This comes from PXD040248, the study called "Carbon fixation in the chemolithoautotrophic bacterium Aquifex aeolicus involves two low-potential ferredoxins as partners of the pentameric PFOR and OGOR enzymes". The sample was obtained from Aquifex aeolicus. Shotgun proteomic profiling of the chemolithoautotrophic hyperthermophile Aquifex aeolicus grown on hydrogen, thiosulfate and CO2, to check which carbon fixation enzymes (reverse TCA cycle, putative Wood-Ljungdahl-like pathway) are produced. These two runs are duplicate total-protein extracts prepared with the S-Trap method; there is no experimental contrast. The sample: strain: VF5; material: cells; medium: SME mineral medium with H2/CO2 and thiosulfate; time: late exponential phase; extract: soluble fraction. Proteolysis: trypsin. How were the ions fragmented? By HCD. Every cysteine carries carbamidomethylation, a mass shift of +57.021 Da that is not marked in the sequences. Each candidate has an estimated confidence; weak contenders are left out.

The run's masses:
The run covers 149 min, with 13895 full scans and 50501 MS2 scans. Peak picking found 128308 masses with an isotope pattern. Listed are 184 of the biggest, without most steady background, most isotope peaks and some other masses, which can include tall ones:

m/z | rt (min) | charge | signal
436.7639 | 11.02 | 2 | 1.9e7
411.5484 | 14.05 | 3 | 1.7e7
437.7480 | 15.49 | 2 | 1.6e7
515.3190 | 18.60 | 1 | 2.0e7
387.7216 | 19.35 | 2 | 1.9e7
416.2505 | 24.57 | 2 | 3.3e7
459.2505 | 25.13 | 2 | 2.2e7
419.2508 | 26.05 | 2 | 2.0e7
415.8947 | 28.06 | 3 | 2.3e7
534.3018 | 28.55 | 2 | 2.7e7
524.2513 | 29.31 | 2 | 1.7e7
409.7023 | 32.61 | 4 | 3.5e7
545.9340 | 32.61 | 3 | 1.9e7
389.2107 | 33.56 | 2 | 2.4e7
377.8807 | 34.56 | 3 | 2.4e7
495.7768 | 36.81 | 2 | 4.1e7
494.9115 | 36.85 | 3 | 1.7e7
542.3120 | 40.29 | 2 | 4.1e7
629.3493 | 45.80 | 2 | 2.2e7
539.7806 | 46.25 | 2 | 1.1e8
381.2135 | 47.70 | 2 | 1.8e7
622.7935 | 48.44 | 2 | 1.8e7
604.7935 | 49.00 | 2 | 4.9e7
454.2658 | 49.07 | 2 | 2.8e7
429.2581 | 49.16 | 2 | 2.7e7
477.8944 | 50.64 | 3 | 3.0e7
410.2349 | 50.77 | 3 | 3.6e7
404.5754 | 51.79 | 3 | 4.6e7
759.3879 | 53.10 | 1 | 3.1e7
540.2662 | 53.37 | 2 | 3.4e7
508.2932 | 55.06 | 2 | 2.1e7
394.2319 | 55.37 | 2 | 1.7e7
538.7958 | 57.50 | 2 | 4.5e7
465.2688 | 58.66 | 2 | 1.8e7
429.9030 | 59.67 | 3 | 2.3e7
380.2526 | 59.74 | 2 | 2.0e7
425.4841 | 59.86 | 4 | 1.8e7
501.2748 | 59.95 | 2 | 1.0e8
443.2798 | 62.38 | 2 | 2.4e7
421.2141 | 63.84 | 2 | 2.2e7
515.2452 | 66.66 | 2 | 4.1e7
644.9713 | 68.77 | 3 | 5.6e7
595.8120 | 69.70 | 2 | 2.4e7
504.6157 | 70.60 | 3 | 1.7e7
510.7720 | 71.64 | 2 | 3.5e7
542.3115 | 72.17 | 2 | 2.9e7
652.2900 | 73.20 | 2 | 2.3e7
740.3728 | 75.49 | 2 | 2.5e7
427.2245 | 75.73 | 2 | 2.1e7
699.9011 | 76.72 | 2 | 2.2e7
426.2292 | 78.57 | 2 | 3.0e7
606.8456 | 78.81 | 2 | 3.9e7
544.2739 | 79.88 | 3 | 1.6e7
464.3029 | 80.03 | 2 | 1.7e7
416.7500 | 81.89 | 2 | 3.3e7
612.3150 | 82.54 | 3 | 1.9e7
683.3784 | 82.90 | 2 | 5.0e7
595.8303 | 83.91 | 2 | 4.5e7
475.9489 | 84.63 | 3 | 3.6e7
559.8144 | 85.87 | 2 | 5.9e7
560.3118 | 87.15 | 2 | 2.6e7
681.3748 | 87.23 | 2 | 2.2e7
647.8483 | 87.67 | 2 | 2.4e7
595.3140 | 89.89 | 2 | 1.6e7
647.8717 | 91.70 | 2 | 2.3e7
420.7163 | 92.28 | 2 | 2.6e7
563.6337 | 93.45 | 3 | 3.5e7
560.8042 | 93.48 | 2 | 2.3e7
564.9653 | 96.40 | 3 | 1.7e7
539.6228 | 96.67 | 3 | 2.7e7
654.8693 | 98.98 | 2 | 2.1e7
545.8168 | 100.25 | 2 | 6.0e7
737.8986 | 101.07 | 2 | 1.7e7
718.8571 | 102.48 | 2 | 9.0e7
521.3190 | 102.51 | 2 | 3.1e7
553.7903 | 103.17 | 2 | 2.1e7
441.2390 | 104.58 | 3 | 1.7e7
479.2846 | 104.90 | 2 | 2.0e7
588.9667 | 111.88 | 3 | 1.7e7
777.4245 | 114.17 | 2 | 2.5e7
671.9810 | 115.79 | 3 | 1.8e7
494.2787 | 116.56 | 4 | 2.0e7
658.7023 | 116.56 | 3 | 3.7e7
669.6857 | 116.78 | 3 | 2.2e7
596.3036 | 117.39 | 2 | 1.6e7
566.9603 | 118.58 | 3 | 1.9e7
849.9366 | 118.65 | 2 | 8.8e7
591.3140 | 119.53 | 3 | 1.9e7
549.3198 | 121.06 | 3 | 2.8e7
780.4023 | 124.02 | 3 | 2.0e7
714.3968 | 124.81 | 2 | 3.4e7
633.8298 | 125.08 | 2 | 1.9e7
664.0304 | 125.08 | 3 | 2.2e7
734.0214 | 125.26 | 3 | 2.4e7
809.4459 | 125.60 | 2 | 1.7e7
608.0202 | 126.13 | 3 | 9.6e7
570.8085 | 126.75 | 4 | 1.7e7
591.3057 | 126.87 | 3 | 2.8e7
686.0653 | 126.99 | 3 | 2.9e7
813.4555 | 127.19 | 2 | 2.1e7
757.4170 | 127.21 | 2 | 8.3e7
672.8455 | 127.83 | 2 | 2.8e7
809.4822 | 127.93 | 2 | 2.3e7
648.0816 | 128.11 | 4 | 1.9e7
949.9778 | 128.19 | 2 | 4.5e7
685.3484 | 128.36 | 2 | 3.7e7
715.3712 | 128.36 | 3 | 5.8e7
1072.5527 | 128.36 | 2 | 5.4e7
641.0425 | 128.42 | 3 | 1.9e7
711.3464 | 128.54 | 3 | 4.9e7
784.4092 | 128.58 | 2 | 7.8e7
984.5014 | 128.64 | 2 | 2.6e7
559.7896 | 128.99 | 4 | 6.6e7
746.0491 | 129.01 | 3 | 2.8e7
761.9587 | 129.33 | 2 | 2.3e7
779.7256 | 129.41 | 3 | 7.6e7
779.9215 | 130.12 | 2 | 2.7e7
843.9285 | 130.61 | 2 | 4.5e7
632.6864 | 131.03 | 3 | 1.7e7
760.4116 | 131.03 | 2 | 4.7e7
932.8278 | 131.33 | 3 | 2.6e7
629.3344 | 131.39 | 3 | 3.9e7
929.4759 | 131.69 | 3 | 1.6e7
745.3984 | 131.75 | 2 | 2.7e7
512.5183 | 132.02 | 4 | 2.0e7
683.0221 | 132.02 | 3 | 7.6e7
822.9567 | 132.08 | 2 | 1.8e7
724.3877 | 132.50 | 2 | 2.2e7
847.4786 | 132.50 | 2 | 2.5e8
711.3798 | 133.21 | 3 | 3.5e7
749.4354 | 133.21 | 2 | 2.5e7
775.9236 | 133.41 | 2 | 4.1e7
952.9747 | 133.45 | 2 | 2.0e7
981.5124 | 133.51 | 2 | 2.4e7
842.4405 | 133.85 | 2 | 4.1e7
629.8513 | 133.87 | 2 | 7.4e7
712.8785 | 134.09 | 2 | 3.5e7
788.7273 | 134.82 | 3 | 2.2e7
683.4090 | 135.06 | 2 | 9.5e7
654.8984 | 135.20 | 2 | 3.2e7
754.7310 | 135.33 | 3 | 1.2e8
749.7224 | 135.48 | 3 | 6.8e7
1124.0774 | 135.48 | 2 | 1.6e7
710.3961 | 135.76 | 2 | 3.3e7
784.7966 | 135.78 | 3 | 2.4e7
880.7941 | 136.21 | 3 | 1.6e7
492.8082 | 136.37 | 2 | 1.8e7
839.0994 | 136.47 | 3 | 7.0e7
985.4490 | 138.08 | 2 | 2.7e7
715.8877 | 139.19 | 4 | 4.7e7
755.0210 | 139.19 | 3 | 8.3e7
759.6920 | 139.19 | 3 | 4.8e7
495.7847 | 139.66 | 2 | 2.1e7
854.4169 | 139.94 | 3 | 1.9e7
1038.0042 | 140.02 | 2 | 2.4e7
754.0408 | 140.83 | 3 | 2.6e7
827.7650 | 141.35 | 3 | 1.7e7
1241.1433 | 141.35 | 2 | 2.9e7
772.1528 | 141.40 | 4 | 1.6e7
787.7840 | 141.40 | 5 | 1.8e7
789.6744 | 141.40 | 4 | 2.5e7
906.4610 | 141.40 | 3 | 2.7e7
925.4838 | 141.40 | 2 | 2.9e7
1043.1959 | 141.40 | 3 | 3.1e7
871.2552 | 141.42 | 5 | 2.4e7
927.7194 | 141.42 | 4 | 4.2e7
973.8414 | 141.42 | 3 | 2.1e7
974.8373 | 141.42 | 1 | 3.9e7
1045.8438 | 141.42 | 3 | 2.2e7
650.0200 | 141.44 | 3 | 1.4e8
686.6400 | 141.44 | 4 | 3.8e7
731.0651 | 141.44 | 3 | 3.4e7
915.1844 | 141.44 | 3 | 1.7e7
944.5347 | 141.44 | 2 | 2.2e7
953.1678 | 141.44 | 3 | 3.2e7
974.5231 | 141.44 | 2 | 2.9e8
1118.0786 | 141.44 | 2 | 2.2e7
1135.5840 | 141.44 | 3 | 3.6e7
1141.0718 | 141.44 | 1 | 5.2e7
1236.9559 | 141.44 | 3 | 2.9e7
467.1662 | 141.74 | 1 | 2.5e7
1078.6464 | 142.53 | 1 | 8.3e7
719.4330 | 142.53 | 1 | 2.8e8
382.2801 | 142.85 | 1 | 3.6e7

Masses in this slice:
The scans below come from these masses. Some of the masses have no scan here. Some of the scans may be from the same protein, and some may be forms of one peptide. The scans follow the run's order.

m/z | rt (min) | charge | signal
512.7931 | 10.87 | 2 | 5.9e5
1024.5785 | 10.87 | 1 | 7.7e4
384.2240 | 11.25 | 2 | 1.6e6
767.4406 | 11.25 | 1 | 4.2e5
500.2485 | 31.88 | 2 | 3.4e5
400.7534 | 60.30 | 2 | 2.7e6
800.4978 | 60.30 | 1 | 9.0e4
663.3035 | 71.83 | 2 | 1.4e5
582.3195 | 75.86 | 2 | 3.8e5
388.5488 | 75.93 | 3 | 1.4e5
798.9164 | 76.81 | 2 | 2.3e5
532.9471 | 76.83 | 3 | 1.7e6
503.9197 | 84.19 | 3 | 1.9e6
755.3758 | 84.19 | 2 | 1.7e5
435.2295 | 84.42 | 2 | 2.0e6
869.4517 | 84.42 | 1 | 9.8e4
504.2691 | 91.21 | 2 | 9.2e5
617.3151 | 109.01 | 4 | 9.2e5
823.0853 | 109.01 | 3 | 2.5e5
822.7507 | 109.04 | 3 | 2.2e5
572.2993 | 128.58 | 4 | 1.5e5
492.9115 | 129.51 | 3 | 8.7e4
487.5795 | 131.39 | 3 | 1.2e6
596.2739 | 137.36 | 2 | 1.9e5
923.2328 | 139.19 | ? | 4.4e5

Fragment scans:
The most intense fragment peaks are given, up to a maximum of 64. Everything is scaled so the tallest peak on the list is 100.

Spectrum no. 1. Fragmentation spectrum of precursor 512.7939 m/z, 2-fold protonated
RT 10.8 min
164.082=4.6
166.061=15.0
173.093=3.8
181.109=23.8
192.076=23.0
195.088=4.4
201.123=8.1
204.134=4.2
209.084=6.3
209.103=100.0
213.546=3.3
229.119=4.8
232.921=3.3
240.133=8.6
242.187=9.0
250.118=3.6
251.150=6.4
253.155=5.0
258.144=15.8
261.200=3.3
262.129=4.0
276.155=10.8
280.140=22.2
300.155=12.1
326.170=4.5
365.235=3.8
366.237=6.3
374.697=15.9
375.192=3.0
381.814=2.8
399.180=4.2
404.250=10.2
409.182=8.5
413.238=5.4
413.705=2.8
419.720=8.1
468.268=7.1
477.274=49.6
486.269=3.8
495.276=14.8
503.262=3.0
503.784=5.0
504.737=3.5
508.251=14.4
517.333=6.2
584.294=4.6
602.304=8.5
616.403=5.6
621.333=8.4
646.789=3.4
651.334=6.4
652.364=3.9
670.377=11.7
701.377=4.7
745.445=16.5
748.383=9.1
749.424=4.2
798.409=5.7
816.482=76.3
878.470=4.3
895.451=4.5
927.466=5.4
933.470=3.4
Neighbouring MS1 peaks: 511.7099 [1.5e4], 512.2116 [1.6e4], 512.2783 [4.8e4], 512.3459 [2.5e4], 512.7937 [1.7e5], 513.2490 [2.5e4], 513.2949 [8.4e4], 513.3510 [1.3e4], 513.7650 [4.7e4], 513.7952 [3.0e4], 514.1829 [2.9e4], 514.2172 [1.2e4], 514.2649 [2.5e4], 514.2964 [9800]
Peak annotations:
209.103,b2
816.482,y7
477.274,y8(2+)
181.109,a2
280.140,b3
745.445,y6
258.144,y2-H2O
508.251,b5
300.155,int(AEV)
276.155,y2
404.250,y3
242.187,int(LK)
409.182,b4
621.333,b6
201.123,int(EV-CO)
468.268,y8-H2O(2+)
517.333,y4
616.403,y5
413.238,int(AEVL)
503.784,precursor-H2O(2+)
229.119,int(EV)
878.470,b8
749.424,b7
262.129,b3-H2O
Candidates: {"AHAEVLKEK": "near certain"}
Source protein: Phosphoglucomutase/phosphomannomutase (pmu, O66791)

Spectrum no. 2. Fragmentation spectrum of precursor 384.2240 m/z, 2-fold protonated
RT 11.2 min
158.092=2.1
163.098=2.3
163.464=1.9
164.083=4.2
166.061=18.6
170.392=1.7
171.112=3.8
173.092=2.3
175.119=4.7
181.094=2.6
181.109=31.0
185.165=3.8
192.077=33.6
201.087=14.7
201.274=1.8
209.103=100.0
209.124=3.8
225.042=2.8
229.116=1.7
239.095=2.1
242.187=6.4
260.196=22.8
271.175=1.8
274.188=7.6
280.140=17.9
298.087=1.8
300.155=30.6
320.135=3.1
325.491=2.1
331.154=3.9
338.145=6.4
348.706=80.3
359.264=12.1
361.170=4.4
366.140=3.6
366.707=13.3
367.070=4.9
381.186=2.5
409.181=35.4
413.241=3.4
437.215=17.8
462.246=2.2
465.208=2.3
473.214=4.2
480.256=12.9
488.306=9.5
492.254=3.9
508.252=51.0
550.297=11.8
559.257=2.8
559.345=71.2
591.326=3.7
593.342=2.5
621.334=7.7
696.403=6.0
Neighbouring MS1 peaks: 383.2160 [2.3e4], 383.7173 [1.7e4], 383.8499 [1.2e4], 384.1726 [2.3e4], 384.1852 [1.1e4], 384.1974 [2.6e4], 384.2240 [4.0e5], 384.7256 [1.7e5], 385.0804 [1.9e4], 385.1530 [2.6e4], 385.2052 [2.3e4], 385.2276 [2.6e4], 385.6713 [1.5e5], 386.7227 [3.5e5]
Relative to scan 1, this peptide measures about 257.14 Da lighter. Shared peaks include that scan's b2, b3, b4, b5 and b6. Moved by the same mass, divided by the ion's charge: that scan's y4 to 260.196 (y2 here), y5 to 359.264 (y3 here), y6 to 488.306 (y4 here), y7 to 559.345 (y5 here), y8(2+) to 348.706 (y6(2+) here).
Peak annotations:
209.103,b2
348.706,y6(2+)
559.345,y5
508.252,b5
409.181,b4
181.109,a2
300.155,int(AEV)
260.196,y2
280.140,b3
437.215,int(HAEV)
201.087,int(AE)
480.256,a5
359.264,y3
488.306,y4
621.334,b6
338.145,int(HAE)
242.187,y2-H2O
696.403,y6
413.241,int(AEVL)
320.135,int(HAE-H2O)
593.342,a6
381.186,a4
173.092,int(AE-CO)
229.116,int(EV)
Candidates: {"AHAEVLK": "near certain"}
Source protein: Phosphoglucomutase/phosphomannomutase (pmu, O66791)

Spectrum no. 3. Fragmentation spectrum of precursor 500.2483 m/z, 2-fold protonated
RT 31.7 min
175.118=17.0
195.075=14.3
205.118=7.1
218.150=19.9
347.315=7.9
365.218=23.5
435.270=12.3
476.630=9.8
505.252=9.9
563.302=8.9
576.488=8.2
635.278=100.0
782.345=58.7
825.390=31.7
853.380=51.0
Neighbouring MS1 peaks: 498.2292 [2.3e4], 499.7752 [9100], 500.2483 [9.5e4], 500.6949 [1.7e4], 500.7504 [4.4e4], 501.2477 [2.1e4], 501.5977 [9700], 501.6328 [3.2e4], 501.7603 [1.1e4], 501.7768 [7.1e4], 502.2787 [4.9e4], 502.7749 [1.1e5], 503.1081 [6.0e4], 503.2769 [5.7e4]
Peak annotations:
635.278,b5
782.345,b6
853.380,b7
825.390,a7
365.218,y3
218.150,y2
Candidates: {"FRSEDFAK": "very likely"}
Source protein: Phosphoglucomutase/phosphomannomutase (pmu, O66791)

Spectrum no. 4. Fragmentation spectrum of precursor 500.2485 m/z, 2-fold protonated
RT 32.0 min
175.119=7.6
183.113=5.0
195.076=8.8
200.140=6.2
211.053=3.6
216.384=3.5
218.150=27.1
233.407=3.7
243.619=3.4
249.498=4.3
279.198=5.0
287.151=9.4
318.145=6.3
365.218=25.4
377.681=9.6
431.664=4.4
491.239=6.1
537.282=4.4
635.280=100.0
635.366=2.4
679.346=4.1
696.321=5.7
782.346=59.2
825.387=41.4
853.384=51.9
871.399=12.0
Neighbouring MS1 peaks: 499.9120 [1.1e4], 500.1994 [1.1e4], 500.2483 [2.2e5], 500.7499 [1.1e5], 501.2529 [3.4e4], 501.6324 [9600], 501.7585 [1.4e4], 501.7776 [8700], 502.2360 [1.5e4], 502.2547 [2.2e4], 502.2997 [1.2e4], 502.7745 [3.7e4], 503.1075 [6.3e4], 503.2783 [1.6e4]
Same precursor as scan 3 and at about the same time. Recurring here: scan 3's b5, b6, b7, y2 and y3.
Peak annotations:
635.280,b5
782.346,b6
853.384,b7
825.387,a7
218.150,y2
365.218,y3
287.151,b2-NH3
318.145,b5(2+)
200.140,y2-H2O
491.239,precursor-H2O(2+)
696.321,y6
Candidates: {"FRSEDFAK": "near certain"}
Source protein: Phosphoglucomutase/phosphomannomutase (pmu, O66791)

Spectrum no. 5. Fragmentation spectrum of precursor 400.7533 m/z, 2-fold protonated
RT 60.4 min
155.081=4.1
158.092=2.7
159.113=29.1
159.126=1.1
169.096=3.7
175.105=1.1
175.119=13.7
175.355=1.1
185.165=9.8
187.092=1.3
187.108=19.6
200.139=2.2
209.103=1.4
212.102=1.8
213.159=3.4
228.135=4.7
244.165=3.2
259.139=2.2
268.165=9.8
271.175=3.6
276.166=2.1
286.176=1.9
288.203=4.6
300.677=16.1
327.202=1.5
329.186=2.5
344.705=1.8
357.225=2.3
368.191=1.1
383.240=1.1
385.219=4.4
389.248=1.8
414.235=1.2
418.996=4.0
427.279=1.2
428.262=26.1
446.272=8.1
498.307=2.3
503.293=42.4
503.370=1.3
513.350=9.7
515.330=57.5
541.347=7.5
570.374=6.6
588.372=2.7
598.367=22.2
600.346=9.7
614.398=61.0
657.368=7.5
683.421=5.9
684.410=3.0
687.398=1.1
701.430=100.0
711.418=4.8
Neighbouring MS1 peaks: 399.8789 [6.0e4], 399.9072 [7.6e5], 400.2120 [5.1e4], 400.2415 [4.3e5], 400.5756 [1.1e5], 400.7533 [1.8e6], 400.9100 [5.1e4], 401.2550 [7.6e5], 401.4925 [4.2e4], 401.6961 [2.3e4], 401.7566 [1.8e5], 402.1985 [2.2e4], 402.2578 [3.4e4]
Peak annotations:
701.430,y6
614.398,y5
515.330,y4
159.113,a2
187.108,b2
175.119,y1
268.165,b3-H2O
185.165,int(VI-CO)
683.421,y6-H2O
228.135,int(IN)
288.203,y2
385.219,y3-NH3
169.096,b2-H2O
271.175,y2-NH3
213.159,int(VI)
684.410,y6-NH3
158.092,y1-NH3
498.307,y4-NH3
200.139,int(IN-CO)
286.176,b3
327.202,int(VIN)
414.235,int(SVIN)
Candidates: {"VSVINIR": "near certain"}
Source protein: Phosphoglucomutase/phosphomannomutase (pmu, O66791)

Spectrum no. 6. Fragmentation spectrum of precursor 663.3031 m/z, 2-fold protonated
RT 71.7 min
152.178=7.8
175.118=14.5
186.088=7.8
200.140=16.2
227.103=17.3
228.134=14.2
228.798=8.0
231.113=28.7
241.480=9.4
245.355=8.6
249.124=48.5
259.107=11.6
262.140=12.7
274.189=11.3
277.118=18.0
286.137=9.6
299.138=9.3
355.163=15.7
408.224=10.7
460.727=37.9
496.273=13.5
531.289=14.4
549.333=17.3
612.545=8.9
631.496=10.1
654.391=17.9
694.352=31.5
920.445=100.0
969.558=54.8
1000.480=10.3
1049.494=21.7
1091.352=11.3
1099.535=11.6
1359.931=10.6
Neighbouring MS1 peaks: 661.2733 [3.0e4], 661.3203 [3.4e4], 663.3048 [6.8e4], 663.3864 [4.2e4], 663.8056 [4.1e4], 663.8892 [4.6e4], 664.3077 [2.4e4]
Peak annotations:
920.445,y7
249.124,a2
460.727,y7(2+)
694.352,y5
1049.494,y8
277.118,b2
227.103,int(EP)
175.118,y1
531.289,y4
259.107,b2-H2O
274.189,y2
Candidates: {"EFEPEYQEVR": "near certain"}
Source protein: Phosphoglucomutase/phosphomannomutase (pmu, O66791)

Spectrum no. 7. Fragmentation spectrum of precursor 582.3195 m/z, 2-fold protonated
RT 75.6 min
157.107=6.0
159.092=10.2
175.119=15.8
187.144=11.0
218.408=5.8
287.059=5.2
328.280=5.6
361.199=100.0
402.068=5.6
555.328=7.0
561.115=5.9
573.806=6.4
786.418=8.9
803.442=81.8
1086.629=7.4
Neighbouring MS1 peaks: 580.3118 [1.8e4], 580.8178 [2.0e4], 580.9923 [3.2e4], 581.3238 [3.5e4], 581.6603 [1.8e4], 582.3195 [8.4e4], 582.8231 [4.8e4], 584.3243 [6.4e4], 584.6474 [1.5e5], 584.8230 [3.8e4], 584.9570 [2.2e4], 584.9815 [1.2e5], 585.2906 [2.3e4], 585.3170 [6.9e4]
Peak annotations:
361.199,y2
803.442,b7
175.119,y1
159.092,W immonium
786.418,b7-NH3
573.806,precursor-NH3(2+)
157.107,y1-H2O
Candidates: {"RVIVGYDWR": "very likely"}
Source protein: Phosphoglucomutase/phosphomannomutase (pmu, O66791)

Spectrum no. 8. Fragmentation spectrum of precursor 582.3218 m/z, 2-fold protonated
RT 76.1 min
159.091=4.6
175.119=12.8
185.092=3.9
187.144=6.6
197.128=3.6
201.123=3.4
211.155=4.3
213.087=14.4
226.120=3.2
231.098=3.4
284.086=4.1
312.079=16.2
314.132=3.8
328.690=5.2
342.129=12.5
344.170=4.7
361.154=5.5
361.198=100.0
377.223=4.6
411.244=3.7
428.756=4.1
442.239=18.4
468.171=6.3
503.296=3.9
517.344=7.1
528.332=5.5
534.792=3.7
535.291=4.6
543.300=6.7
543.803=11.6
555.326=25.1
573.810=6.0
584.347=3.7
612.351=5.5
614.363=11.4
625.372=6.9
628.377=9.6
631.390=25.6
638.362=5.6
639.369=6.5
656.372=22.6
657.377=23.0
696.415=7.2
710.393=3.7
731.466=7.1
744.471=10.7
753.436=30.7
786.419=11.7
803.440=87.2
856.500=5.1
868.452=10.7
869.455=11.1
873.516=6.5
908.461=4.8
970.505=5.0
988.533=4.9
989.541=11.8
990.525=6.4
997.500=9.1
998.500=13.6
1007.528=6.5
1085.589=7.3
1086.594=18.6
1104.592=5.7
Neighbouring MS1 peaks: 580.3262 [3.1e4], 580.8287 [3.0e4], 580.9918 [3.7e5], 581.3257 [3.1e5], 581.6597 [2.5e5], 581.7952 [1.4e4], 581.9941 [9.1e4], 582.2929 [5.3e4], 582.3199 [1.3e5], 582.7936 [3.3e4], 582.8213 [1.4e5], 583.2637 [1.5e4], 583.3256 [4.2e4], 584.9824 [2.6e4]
Same precursor as scan 7 and at about the same time. Shared peaks include that scan's b7, y1 and y2.
Peak annotations:
361.198,y2
803.440,b7
175.119,y1
786.419,b7-NH3
1007.528,y8
573.810,precursor-NH3(2+)
908.461,y7
344.170,y2-NH3
159.091,W immonium
Candidates: {"RVIVGYDWR": "very likely"}
Source protein: Phosphoglucomutase/phosphomannomutase (pmu, O66791)
Further peaks fit a co-eluting peptide: RVGELTPDELNTLRK/3 at m/z 580.99, with b4 442.239, y4 517.344, b5 555.326, y5 631.390, b6 656.372, y6 744.471, b8 868.452, y7 873.516, b9 997.500, y9 1085.589

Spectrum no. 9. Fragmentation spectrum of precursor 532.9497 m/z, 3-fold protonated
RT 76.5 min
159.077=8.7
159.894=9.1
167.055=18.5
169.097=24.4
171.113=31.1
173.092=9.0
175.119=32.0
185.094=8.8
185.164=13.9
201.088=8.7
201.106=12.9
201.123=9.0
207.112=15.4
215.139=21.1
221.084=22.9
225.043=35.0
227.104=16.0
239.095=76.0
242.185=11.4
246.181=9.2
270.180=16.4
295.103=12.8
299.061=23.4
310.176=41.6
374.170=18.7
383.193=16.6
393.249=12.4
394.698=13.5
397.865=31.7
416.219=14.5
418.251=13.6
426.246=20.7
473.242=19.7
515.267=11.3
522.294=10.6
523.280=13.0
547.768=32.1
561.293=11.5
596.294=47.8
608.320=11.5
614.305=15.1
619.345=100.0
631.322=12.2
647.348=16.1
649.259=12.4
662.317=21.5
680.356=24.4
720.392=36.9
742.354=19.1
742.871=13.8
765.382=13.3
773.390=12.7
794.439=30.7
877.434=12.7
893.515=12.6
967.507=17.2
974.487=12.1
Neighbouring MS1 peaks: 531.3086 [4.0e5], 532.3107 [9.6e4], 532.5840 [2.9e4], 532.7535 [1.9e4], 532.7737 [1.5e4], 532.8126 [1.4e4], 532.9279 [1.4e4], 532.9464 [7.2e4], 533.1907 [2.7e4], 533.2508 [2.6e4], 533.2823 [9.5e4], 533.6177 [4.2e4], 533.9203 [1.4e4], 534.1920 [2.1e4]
Peak annotations:
619.345,y5
310.176,y5(2+)
720.392,y6
473.242,int(PEFV)
374.170,int(PEF)
394.698,b8-H2O(2+)
877.434,b9
393.249,y3
974.487,y10-H2O
242.185,b2
522.294,y4
246.181,y2
Candidates: {"IKESFGGSATPEFVK": "very likely"}
Source protein: Phosphoglucomutase/phosphomannomutase (pmu, O66791)

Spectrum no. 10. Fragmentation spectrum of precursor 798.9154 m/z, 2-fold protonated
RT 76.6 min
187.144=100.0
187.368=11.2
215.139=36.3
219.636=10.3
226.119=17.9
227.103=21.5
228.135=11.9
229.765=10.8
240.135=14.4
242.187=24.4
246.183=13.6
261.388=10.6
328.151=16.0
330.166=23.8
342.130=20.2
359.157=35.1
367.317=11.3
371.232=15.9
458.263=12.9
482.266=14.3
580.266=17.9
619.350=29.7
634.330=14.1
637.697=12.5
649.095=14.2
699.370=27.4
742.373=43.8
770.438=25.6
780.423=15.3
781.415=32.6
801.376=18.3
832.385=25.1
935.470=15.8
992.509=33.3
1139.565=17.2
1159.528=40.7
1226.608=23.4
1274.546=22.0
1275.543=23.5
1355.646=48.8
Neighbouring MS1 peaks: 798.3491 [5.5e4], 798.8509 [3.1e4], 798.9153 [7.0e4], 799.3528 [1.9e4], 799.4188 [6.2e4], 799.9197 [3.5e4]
The same neutral mass as scan 9, at another charge and at about the same time. Shared peaks include that scan's b2, y2 and y5.
Peak annotations:
1355.646,y13
742.373,y14(2+)
992.509,y10
619.350,y5
242.187,b2
1226.608,y12
1139.565,y11
328.151,int(TPE)
371.232,b3
935.470,y9
246.183,y2
458.263,b4
Candidates: {"IKESFGGSATPEFVK": "near certain"}
Source protein: Phosphoglucomutase/phosphomannomutase (pmu, O66791)

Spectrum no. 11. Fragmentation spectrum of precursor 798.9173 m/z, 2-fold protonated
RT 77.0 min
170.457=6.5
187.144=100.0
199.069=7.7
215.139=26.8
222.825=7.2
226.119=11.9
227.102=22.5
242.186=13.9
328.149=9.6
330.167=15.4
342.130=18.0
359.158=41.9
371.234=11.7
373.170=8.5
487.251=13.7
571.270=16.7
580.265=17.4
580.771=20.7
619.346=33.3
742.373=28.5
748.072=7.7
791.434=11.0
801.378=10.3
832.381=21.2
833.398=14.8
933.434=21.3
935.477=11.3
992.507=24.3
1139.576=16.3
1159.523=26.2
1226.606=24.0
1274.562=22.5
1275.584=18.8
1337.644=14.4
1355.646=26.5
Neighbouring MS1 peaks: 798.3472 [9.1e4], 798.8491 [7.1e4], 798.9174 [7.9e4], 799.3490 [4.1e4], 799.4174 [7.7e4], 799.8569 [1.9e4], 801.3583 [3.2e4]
Same precursor as scan 10 and at about the same time. The peaks in common include that scan's b3, y5, y9, y10, y11, y12, y13 and y14(2+).
Peak annotations:
619.346,y5
742.373,y14(2+)
1355.646,y13
992.507,y10
1226.606,y12
1139.576,y11
1337.644,y13-H2O
242.186,b2
371.234,b3
935.477,y9
791.434,y7
328.149,int(TPE)
Candidates: {"IKESFGGSATPEFVK": "near certain"}
Source protein: Phosphoglucomutase/phosphomannomutase (pmu, O66791)

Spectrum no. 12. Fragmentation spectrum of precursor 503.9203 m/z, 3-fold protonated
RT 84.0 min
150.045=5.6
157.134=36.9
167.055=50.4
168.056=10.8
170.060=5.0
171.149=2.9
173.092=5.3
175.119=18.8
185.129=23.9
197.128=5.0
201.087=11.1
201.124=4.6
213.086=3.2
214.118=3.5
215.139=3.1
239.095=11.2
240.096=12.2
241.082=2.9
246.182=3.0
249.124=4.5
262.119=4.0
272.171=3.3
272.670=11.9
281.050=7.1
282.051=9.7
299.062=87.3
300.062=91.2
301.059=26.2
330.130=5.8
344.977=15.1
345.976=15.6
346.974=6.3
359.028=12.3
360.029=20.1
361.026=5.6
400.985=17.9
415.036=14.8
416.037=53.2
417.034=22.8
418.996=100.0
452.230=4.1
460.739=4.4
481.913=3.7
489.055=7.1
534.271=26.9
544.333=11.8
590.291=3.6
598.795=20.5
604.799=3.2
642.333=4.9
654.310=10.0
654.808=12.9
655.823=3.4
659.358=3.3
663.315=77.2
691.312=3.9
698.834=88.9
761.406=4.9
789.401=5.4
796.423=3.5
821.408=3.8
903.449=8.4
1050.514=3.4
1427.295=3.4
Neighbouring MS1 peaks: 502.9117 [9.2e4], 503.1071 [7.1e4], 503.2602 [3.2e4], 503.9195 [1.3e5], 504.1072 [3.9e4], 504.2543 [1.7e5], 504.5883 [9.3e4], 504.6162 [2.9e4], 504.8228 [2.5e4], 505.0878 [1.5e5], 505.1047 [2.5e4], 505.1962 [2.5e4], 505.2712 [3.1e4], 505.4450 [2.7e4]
Peak annotations:
698.834,y11(2+)
663.315,y10(2+)
157.134,a2
534.271,y8(2+)
185.129,b2
598.795,y9(2+)
175.119,y1
654.808,y10-NH3(2+)
272.670,y4(2+)
544.333,y4
654.310,y10-H2O(2+)
903.449,y7-NH3
330.130,int(AEE)
789.401,y6-NH3
642.333,y5-NH3
460.739,y7(2+)
452.230,y7-NH3(2+)
1050.514,y8-NH3
659.358,y5
Candidates: {"IAEEFNFDNVRR": "near certain"}
Source protein: Phosphoglucomutase/phosphomannomutase (pmu, O66791)

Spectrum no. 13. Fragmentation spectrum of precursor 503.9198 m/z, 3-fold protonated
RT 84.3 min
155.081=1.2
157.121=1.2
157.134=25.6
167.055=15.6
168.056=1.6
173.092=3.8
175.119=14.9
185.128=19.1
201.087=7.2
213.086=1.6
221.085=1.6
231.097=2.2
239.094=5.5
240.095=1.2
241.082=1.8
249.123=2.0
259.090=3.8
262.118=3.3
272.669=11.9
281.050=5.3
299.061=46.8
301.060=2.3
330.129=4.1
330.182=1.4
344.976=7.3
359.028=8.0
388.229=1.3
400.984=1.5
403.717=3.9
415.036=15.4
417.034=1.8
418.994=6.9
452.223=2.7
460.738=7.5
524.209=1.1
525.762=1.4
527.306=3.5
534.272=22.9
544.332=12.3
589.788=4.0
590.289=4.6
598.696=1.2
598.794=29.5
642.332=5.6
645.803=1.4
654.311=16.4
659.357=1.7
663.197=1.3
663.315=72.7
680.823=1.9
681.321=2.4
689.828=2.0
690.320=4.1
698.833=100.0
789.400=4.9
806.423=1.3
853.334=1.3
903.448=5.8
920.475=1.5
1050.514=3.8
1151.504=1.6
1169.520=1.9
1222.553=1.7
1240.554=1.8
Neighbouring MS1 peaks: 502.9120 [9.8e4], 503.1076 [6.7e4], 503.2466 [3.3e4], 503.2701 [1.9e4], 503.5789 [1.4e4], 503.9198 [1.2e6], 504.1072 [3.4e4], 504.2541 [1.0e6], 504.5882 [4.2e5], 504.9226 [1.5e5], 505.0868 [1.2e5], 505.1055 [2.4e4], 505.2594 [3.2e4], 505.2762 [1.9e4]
The same precursor as scan 12 and at about the same time. Shared peaks include scan 12's y4, y4(2+), y5, y7(2+), y8(2+), y9(2+), y10(2+) and y11(2+).
Peak annotations:
698.833,y11(2+)
663.315,y10(2+)
598.794,y9(2+)
157.134,a2
534.272,y8(2+)
185.128,b2
654.311,y10-H2O(2+)
175.119,y1
544.332,y4
272.669,y4(2+)
460.738,y7(2+)
201.087,int(AE)
903.448,y7-NH3
642.332,y5-NH3
789.400,y6-NH3
590.289,y9-H2O(2+) iso1
690.320,y11-NH3(2+)
330.129,int(AEE)
589.788,y9-H2O(2+)
403.717,y6(2+)
259.090,int(EE)
173.092,int(AE-CO)
1050.514,y8-NH3
527.306,y4-NH3
262.118,int(FN)
452.223,y7-NH3(2+)
231.097,int(EE-CO)
689.828,y11-H2O(2+)
241.082,int(EE-H2O)
659.357,y5
920.475,y7
525.762,y8-NH3(2+)
330.182,y5(2+)
806.423,y6
Candidates: {"IAEEFNFDNVRR": "near certain"}
Source protein: Phosphoglucomutase/phosphomannomutase (pmu, O66791)

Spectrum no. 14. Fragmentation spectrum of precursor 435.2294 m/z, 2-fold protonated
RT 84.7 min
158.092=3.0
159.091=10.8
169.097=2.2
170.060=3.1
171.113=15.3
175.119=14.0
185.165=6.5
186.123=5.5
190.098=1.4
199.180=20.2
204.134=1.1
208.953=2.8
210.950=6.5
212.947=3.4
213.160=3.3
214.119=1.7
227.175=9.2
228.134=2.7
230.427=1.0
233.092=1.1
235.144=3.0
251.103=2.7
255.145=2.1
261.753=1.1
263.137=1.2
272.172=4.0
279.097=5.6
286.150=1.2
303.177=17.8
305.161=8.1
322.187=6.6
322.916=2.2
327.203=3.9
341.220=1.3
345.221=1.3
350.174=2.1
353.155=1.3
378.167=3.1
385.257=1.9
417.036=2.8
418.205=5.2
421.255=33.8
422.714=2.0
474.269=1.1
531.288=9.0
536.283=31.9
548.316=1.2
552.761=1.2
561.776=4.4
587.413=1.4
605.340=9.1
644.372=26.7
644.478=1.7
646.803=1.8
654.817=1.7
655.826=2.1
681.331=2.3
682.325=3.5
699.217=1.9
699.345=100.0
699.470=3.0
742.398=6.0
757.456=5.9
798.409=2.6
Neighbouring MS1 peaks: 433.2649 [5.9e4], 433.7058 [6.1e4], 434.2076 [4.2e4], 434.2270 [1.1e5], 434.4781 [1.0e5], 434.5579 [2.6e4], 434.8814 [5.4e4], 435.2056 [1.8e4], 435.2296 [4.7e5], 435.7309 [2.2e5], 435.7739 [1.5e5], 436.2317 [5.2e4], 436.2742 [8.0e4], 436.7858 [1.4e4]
Peak annotations:
699.345,y5
421.255,y3
536.283,y4
171.113,b2
175.119,y1
305.161,y2-NH3
322.187,y2
279.097,int(YD)
682.325,y5-NH3
378.167,int(VYD)
235.144,int(VY-CO)
158.092,y1-NH3
251.103,int(YD-CO)
798.409,y6
681.331,y5-H2O
350.174,y5(2+)
263.137,int(VY)
Candidates: {"AVYDVFR": "near certain"}
Source protein: Phosphoglucomutase/phosphomannomutase (pmu, O66791)
Further peaks fit a co-eluting peptide: VINVWGADHHGYIPR/4 at m/z 434.23, with b2 213.160, y2 272.172, b3 327.203, y3 385.257, y4 548.316, y5 605.340, y6 742.398

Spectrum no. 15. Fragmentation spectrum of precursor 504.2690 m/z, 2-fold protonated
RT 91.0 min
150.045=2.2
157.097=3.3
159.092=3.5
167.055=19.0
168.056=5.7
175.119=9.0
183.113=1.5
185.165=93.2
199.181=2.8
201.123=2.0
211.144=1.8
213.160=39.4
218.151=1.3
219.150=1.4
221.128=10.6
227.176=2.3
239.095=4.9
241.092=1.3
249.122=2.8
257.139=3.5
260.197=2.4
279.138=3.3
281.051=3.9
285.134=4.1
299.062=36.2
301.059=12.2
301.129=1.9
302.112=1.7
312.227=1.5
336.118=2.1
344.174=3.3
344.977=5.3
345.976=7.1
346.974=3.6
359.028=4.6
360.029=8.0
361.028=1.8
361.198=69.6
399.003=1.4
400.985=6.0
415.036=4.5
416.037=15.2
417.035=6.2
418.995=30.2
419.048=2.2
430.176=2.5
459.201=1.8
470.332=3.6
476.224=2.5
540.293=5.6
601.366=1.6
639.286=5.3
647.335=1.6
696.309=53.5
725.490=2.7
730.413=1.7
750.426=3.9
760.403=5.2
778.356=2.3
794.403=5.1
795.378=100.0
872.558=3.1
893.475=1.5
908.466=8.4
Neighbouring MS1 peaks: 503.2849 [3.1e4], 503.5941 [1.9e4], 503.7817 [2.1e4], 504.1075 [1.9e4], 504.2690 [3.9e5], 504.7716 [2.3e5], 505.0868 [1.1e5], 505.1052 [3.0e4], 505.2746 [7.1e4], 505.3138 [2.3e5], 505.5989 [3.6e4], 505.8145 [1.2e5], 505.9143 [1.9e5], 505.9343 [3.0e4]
Relative to scan 7, the neutral mass is about 156.10 Da lighter. Recurring here: scan 7's y1 and y2. Shifted by that mass: scan 7's b7 to 647.335 (b6 here).
Peak annotations:
795.378,y6
185.165,a2
361.198,y2
696.309,y5
213.160,b2
175.119,y1
908.466,y7
639.286,y4
159.092,W immonium
344.174,y2-NH3
157.097,int(VG)
476.224,y3
778.356,y6-NH3
336.118,int(GYD)
459.201,y3-NH3
302.112,int(DW)
647.335,b6
312.227,b3
Candidates: {"VIVGYDWR": "near certain"}
Source protein: Phosphoglucomutase/phosphomannomutase (pmu, O66791)

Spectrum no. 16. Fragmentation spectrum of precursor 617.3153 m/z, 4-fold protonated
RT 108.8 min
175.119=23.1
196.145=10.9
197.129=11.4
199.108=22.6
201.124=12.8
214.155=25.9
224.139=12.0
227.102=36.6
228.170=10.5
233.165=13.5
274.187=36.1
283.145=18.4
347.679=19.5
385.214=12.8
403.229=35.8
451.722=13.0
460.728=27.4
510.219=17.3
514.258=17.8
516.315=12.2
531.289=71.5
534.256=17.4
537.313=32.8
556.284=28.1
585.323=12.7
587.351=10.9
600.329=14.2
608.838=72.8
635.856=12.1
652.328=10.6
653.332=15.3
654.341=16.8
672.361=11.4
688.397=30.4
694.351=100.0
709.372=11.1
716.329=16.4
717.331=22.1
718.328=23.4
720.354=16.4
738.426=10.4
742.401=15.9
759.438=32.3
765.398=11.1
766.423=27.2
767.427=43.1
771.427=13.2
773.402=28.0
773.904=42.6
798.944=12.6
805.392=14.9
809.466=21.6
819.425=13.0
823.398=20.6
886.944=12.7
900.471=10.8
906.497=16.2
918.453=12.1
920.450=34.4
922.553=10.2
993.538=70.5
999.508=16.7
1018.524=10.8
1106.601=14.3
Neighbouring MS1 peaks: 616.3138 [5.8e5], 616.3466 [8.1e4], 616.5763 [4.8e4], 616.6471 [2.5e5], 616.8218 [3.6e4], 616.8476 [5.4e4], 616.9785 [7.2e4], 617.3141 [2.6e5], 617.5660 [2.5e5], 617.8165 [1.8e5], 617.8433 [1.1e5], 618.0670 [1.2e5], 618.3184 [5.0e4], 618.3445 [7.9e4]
Compared with scan 6, this peptide measures about 1140.64 Da heavier. The peaks in common include that scan's y1, y2, y4, y5, y7 and y7(2+).
Peak annotations:
694.351,y5
531.289,y4
773.904,b13(2+)
227.102,int(EP)
274.187,y2
403.229,y3
920.450,y7
460.728,y7(2+)
175.119,y1
199.108,int(EP-CO)
823.398,y6
347.679,y5(2+)
514.258,y4-NH3
534.256,int(KEFE)
654.341,b6-H2O
805.392,y6-H2O
771.427,b7
451.722,y7-H2O(2+)
385.214,y3-H2O
585.323,b5
886.944,b15(2+)
635.856,b11(2+)
672.361,b6
709.372,b12(2+)
765.398,b13-NH3(2+)
900.471,b8
228.170,b2
Candidates: {"VKDIESVEIKEFEPEYQEVR": "near certain"}
Source protein: Phosphoglucomutase/phosphomannomutase (pmu, O66791)

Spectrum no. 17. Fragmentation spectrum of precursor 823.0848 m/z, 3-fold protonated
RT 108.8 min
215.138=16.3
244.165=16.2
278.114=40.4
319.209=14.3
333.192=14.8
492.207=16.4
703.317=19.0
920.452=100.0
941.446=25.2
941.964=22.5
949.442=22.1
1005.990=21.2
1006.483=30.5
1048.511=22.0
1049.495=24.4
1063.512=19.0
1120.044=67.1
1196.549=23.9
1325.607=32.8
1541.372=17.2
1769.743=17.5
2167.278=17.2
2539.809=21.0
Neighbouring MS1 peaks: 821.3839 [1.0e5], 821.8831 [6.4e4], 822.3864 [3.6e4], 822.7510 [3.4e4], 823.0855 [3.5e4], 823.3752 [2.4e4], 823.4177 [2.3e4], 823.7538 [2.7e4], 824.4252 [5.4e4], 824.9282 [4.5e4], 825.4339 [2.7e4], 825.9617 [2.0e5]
Peak annotations:
920.452,y7
1120.044,y18(2+)
1325.607,y10
1006.483,y16(2+) iso1
1049.495,y8
1005.990,y16(2+)
Candidates: {"VKDIESVEIKEFEPEYQEVR isolated at M+1": "very likely"}
Source protein: Phosphoglucomutase/phosphomannomutase (pmu, O66791)

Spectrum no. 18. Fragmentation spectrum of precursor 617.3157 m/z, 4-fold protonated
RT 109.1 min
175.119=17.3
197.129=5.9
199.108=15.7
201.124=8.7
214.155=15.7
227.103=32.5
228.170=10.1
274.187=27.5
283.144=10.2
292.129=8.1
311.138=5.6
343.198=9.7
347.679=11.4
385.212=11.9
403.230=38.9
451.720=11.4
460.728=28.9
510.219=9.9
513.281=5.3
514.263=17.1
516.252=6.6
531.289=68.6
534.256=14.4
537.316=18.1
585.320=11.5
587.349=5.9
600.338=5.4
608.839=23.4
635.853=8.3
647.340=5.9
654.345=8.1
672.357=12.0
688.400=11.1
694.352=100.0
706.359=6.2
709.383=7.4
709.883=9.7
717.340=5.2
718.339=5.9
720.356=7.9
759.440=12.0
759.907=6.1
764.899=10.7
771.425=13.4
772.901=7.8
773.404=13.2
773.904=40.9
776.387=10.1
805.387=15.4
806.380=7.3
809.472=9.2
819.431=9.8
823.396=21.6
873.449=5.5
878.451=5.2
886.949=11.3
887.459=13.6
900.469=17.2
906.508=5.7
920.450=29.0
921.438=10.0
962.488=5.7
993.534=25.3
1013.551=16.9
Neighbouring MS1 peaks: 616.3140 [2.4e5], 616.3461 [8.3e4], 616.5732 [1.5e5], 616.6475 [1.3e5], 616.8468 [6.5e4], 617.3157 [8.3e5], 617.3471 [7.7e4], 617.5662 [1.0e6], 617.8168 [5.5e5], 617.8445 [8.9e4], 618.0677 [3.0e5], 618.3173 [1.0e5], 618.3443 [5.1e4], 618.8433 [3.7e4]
Same precursor as scan 16 and at about the same time. Recurring here: that scan's y2, y3, y4, y5, y5(2+), y6, y7 and y7(2+).
Peak annotations:
694.352,y5
531.289,y4
773.904,b13(2+)
403.230,y3
227.103,int(EP)
920.450,y7
460.728,y7(2+)
274.187,y2
823.396,y6
175.119,y1
900.469,b8
514.263,y4-NH3
1013.551,b9
199.108,int(EP-CO)
805.387,y6-H2O
534.256,int(KEFE)
887.459,b15(2+) iso1
771.425,b7
672.357,b6
585.320,b5
451.720,y7-H2O(2+)
347.679,y5(2+)
886.949,b15(2+)
764.899,b13-H2O(2+)
228.170,b2
343.198,b3
709.883,b12(2+) iso1
635.853,b11(2+)
654.345,b6-H2O
292.129,int(YQ)
709.383,b12(2+)
513.281,y4-H2O
Candidates: {"VKDIESVEIKEFEPEYQEVR": "near certain"}
Source protein: Phosphoglucomutase/phosphomannomutase (pmu, O66791)

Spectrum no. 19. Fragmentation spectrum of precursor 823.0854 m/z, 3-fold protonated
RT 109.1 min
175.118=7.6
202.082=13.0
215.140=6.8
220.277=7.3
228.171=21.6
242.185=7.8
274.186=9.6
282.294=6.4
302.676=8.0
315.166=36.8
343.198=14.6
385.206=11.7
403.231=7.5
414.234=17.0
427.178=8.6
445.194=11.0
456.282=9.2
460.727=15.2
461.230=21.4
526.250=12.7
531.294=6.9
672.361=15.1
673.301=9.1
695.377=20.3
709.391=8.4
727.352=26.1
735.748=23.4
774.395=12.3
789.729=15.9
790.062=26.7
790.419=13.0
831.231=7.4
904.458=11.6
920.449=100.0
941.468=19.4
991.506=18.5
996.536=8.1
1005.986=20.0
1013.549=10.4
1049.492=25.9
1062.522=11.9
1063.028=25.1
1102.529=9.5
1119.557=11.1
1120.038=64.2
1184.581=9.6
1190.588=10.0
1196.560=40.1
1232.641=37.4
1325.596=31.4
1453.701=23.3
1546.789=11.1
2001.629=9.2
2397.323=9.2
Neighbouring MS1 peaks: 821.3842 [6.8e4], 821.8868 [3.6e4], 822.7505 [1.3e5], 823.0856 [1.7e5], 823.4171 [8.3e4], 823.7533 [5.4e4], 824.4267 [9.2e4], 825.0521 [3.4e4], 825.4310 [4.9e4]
Peak annotations:
920.449,y7
1120.038,y18(2+)
1196.560,y9
1325.596,y10
790.062,y19(3+) iso1
727.352,y11(2+)
1049.492,y8
1063.028,y17(2+) iso1
1453.701,y11
228.171,b2
461.230,y7(2+) iso1
1005.986,y16(2+)
941.468,y15(2+)
789.729,y19(3+)
460.727,y7(2+)
672.361,b6
343.198,b3
1062.522,y17(2+)
1546.789,b13
445.194,int(DIES)
1013.549,b9
274.186,y2
456.282,b4
709.391,b12(2+)
996.536,b9-NH3
242.185,int(IK)
175.118,y1
403.231,y3
531.294,y4
Candidates: {"VKDIESVEIKEFEPEYQEVR isolated at M+1": "near certain"}
Source protein: Phosphoglucomutase/phosphomannomutase (pmu, O66791)

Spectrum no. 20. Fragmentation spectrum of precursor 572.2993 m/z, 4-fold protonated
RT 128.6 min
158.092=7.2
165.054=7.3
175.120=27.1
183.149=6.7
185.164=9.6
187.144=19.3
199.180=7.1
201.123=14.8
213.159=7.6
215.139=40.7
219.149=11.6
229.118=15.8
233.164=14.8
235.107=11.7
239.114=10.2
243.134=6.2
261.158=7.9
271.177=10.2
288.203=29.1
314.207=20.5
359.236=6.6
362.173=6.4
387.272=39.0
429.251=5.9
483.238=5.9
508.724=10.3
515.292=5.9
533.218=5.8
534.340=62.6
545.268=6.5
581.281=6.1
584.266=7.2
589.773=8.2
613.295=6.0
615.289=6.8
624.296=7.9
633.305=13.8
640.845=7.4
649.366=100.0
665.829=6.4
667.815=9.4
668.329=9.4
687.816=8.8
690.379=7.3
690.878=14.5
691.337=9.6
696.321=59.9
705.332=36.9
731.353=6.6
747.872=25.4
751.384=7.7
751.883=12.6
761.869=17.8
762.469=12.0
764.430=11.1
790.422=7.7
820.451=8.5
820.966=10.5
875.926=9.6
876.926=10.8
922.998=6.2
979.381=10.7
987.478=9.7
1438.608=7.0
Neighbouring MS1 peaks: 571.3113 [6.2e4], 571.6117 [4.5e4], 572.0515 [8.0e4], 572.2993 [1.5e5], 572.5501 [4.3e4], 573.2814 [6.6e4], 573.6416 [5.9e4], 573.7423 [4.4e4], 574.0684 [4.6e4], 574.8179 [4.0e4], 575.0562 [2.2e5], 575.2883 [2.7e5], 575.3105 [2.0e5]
Peak annotations:
649.366,y5
534.340,y4
696.321,b14-H2O(2+)
215.139,b2
387.272,y3
705.332,b14(2+)
288.203,y2
175.120,y1
314.207,b3
187.144,a2
761.869,b15(2+)
229.118,int(LD)
201.123,int(LD-CO)
633.305,b12(2+)
271.177,y2-NH3
875.926,b17(2+)
185.164,int(LV-CO)
667.815,b13-H2O(2+)
624.296,b12-H2O(2+)
213.159,int(LV)
158.092,y1-NH3
362.173,int(DFV)
Candidates: {"TLVVHDSMHGTSSGLLDFVLR isolated at M+2": "near certain"}
Source protein: Phosphoglucomutase/phosphomannomutase (pmu, O66791)

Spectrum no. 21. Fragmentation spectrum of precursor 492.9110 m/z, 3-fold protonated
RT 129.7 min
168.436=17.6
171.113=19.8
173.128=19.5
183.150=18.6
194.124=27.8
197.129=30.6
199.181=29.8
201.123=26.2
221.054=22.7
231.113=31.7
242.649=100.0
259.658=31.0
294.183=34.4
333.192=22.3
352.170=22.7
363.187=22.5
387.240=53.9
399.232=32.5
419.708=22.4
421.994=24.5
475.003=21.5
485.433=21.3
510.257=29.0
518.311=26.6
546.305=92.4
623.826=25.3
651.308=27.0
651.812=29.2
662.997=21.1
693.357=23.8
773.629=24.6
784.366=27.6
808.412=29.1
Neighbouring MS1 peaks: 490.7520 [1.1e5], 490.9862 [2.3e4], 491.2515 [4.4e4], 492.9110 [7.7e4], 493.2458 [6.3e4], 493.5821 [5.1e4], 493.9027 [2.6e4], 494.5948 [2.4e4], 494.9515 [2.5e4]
Peak annotations:
546.305,b4
294.183,y2
399.232,b3
808.412,b6
784.366,y6
651.308,y5-H2O
518.311,a4
Candidates: {"IREFFDM[Oxidation]DLFK": "near certain"}
Source protein: Phosphoglucomutase/phosphomannomutase (pmu, O66791)

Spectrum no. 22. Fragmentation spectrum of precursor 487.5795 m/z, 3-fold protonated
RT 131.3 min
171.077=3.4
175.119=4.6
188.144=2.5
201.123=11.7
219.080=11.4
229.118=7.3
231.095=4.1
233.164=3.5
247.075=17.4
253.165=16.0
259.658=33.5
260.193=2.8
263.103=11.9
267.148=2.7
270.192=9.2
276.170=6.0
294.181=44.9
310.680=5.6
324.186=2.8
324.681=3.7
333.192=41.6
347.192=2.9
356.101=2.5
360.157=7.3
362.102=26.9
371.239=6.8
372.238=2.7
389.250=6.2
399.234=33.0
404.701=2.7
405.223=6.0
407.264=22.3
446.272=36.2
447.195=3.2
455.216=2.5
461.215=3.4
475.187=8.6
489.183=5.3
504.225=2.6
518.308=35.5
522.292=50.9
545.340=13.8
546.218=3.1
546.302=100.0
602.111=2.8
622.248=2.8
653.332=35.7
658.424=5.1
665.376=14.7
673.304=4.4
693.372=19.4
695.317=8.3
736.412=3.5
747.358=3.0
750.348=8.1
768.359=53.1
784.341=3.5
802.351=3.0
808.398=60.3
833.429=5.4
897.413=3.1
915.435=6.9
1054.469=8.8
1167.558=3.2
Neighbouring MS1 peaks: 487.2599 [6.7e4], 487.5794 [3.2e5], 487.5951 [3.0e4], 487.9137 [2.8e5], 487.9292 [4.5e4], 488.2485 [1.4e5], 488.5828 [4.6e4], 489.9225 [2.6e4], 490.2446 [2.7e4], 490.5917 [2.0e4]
Against scan 21, this peptide measures about 15.99 Da lighter. Shared peaks include scan 21's b3, b4, b6 and y2. Moved by the same mass: that scan's y6 to 768.359.
Peak annotations:
546.302,b4
808.398,b6
768.359,y6
522.292,y4
294.181,y2
653.332,y5
518.308,a4
399.234,b3
362.102,int(DMD)
407.264,y3
693.372,b5
247.075,int(DM)
253.165,b2-NH3
665.376,a5
263.103,int(FD)
201.123,int(DL-CO)
219.080,int(DM-CO)
270.192,b2
1054.469,b8
475.187,int(DMDL)
750.348,y6-H2O
229.118,int(DL)
360.157,int(MDL)
915.435,y7
371.239,a3
276.170,y2-H2O
461.215,b7-H2O(2+)
1167.558,b9
897.413,y7-H2O
347.192,b5(2+)
404.701,b6(2+)
Candidates: {"IREFFDMDLFK": "near certain"}
Source protein: Phosphoglucomutase/phosphomannomutase (pmu, O66791)
Further peaks fit a co-eluting peptide: TEEEIAELVGLTR/3 at m/z 487.26, with y1 175.119, b2 231.095, y3 389.250, y4 446.272, b4 489.183, y5 545.340, y6 658.424, b6 673.304, b7 802.351

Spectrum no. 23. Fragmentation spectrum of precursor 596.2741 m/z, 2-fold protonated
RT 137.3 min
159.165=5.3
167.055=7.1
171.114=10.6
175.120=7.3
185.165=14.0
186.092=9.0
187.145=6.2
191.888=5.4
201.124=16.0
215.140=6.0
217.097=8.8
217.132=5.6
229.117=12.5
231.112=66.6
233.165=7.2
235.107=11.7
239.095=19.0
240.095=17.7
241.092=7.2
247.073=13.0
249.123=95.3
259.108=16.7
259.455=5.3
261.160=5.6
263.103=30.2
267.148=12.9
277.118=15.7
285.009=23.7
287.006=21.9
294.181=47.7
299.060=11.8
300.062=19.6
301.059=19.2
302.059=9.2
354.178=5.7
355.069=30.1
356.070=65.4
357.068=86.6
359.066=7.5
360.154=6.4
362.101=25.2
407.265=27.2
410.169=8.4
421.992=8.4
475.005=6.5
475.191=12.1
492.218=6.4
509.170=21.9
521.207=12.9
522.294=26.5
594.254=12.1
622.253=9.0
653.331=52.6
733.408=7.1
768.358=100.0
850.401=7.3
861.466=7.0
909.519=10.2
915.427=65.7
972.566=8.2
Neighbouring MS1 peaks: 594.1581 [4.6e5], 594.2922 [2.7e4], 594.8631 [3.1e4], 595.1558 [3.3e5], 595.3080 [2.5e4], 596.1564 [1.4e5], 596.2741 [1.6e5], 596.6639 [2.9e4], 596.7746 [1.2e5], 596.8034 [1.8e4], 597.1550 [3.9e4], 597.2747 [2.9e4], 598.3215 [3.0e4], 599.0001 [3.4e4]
Compared with scan 22, this peptide measures about 269.18 Da lighter. Shared peaks include scan 22's y2, y3, y4, y5, y6 and y7. Shifted by that mass: scan 22's b4 to 277.118 (b2 here).
Peak annotations:
768.358,y6
249.123,a2
915.427,y7
653.331,y5
294.181,y2
407.265,y3
522.294,y4
362.101,int(DMD)
509.170,int(FDMD)
259.108,b2-H2O
277.118,b2
521.207,b4-H2O
410.169,int(FFD)
Candidates: {"EFFDMDLFK": "near certain"}
Source protein: Phosphoglucomutase/phosphomannomutase (pmu, O66791)

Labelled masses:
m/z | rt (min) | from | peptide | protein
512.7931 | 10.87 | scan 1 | AHAEVLKEK | pmu
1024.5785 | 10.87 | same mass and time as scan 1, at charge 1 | AHAEVLKEK | pmu
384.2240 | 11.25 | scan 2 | AHAEVLK | pmu
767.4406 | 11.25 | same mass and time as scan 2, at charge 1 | AHAEVLK | pmu
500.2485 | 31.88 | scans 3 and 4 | FRSEDFAK | pmu
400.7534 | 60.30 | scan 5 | VSVINIR | pmu
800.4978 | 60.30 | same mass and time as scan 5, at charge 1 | VSVINIR | pmu
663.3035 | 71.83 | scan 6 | EFEPEYQEVR | pmu
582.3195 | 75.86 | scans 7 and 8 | RVIVGYDWR | pmu
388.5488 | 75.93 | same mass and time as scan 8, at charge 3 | RVIVGYDWR | pmu
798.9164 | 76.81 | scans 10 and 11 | IKESFGGSATPEFVK | pmu
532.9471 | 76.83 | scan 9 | IKESFGGSATPEFVK | pmu
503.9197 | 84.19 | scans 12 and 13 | IAEEFNFDNVRR | pmu
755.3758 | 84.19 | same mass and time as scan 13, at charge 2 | IAEEFNFDNVRR | pmu
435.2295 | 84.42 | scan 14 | AVYDVFR | pmu
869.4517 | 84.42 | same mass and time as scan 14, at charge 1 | AVYDVFR | pmu
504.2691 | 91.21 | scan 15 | VIVGYDWR | pmu
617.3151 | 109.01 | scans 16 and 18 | VKDIESVEIKEFEPEYQEVR | pmu
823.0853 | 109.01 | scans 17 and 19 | VKDIESVEIKEFEPEYQEVR isolated at M+1 | pmu
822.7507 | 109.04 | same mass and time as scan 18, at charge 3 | VKDIESVEIKEFEPEYQEVR | pmu
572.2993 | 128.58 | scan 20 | TLVVHDSMHGTSSGLLDFVLR isolated at M+2 | pmu
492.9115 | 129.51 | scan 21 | IREFFDM[Oxidation]DLFK | pmu
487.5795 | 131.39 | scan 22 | IREFFDMDLFK | pmu
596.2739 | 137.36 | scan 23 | EFFDMDLFK | pmu
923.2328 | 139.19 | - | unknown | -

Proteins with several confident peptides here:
- Scans 1, 2, 3, 4, 5, 6, 7, 8, 9, 10, 11, 12, 13, 14, 15, 16, 17, 18, 19, 20, 21, 22 and 23: 14 peptides of Phosphoglucomutase/phosphomannomutase (pmu, O66791). These scans cover residues 54-65, 69-77, 81-104, 151-165, 171-190, 197-207, 211-231 and 235-241 of its 499 residues.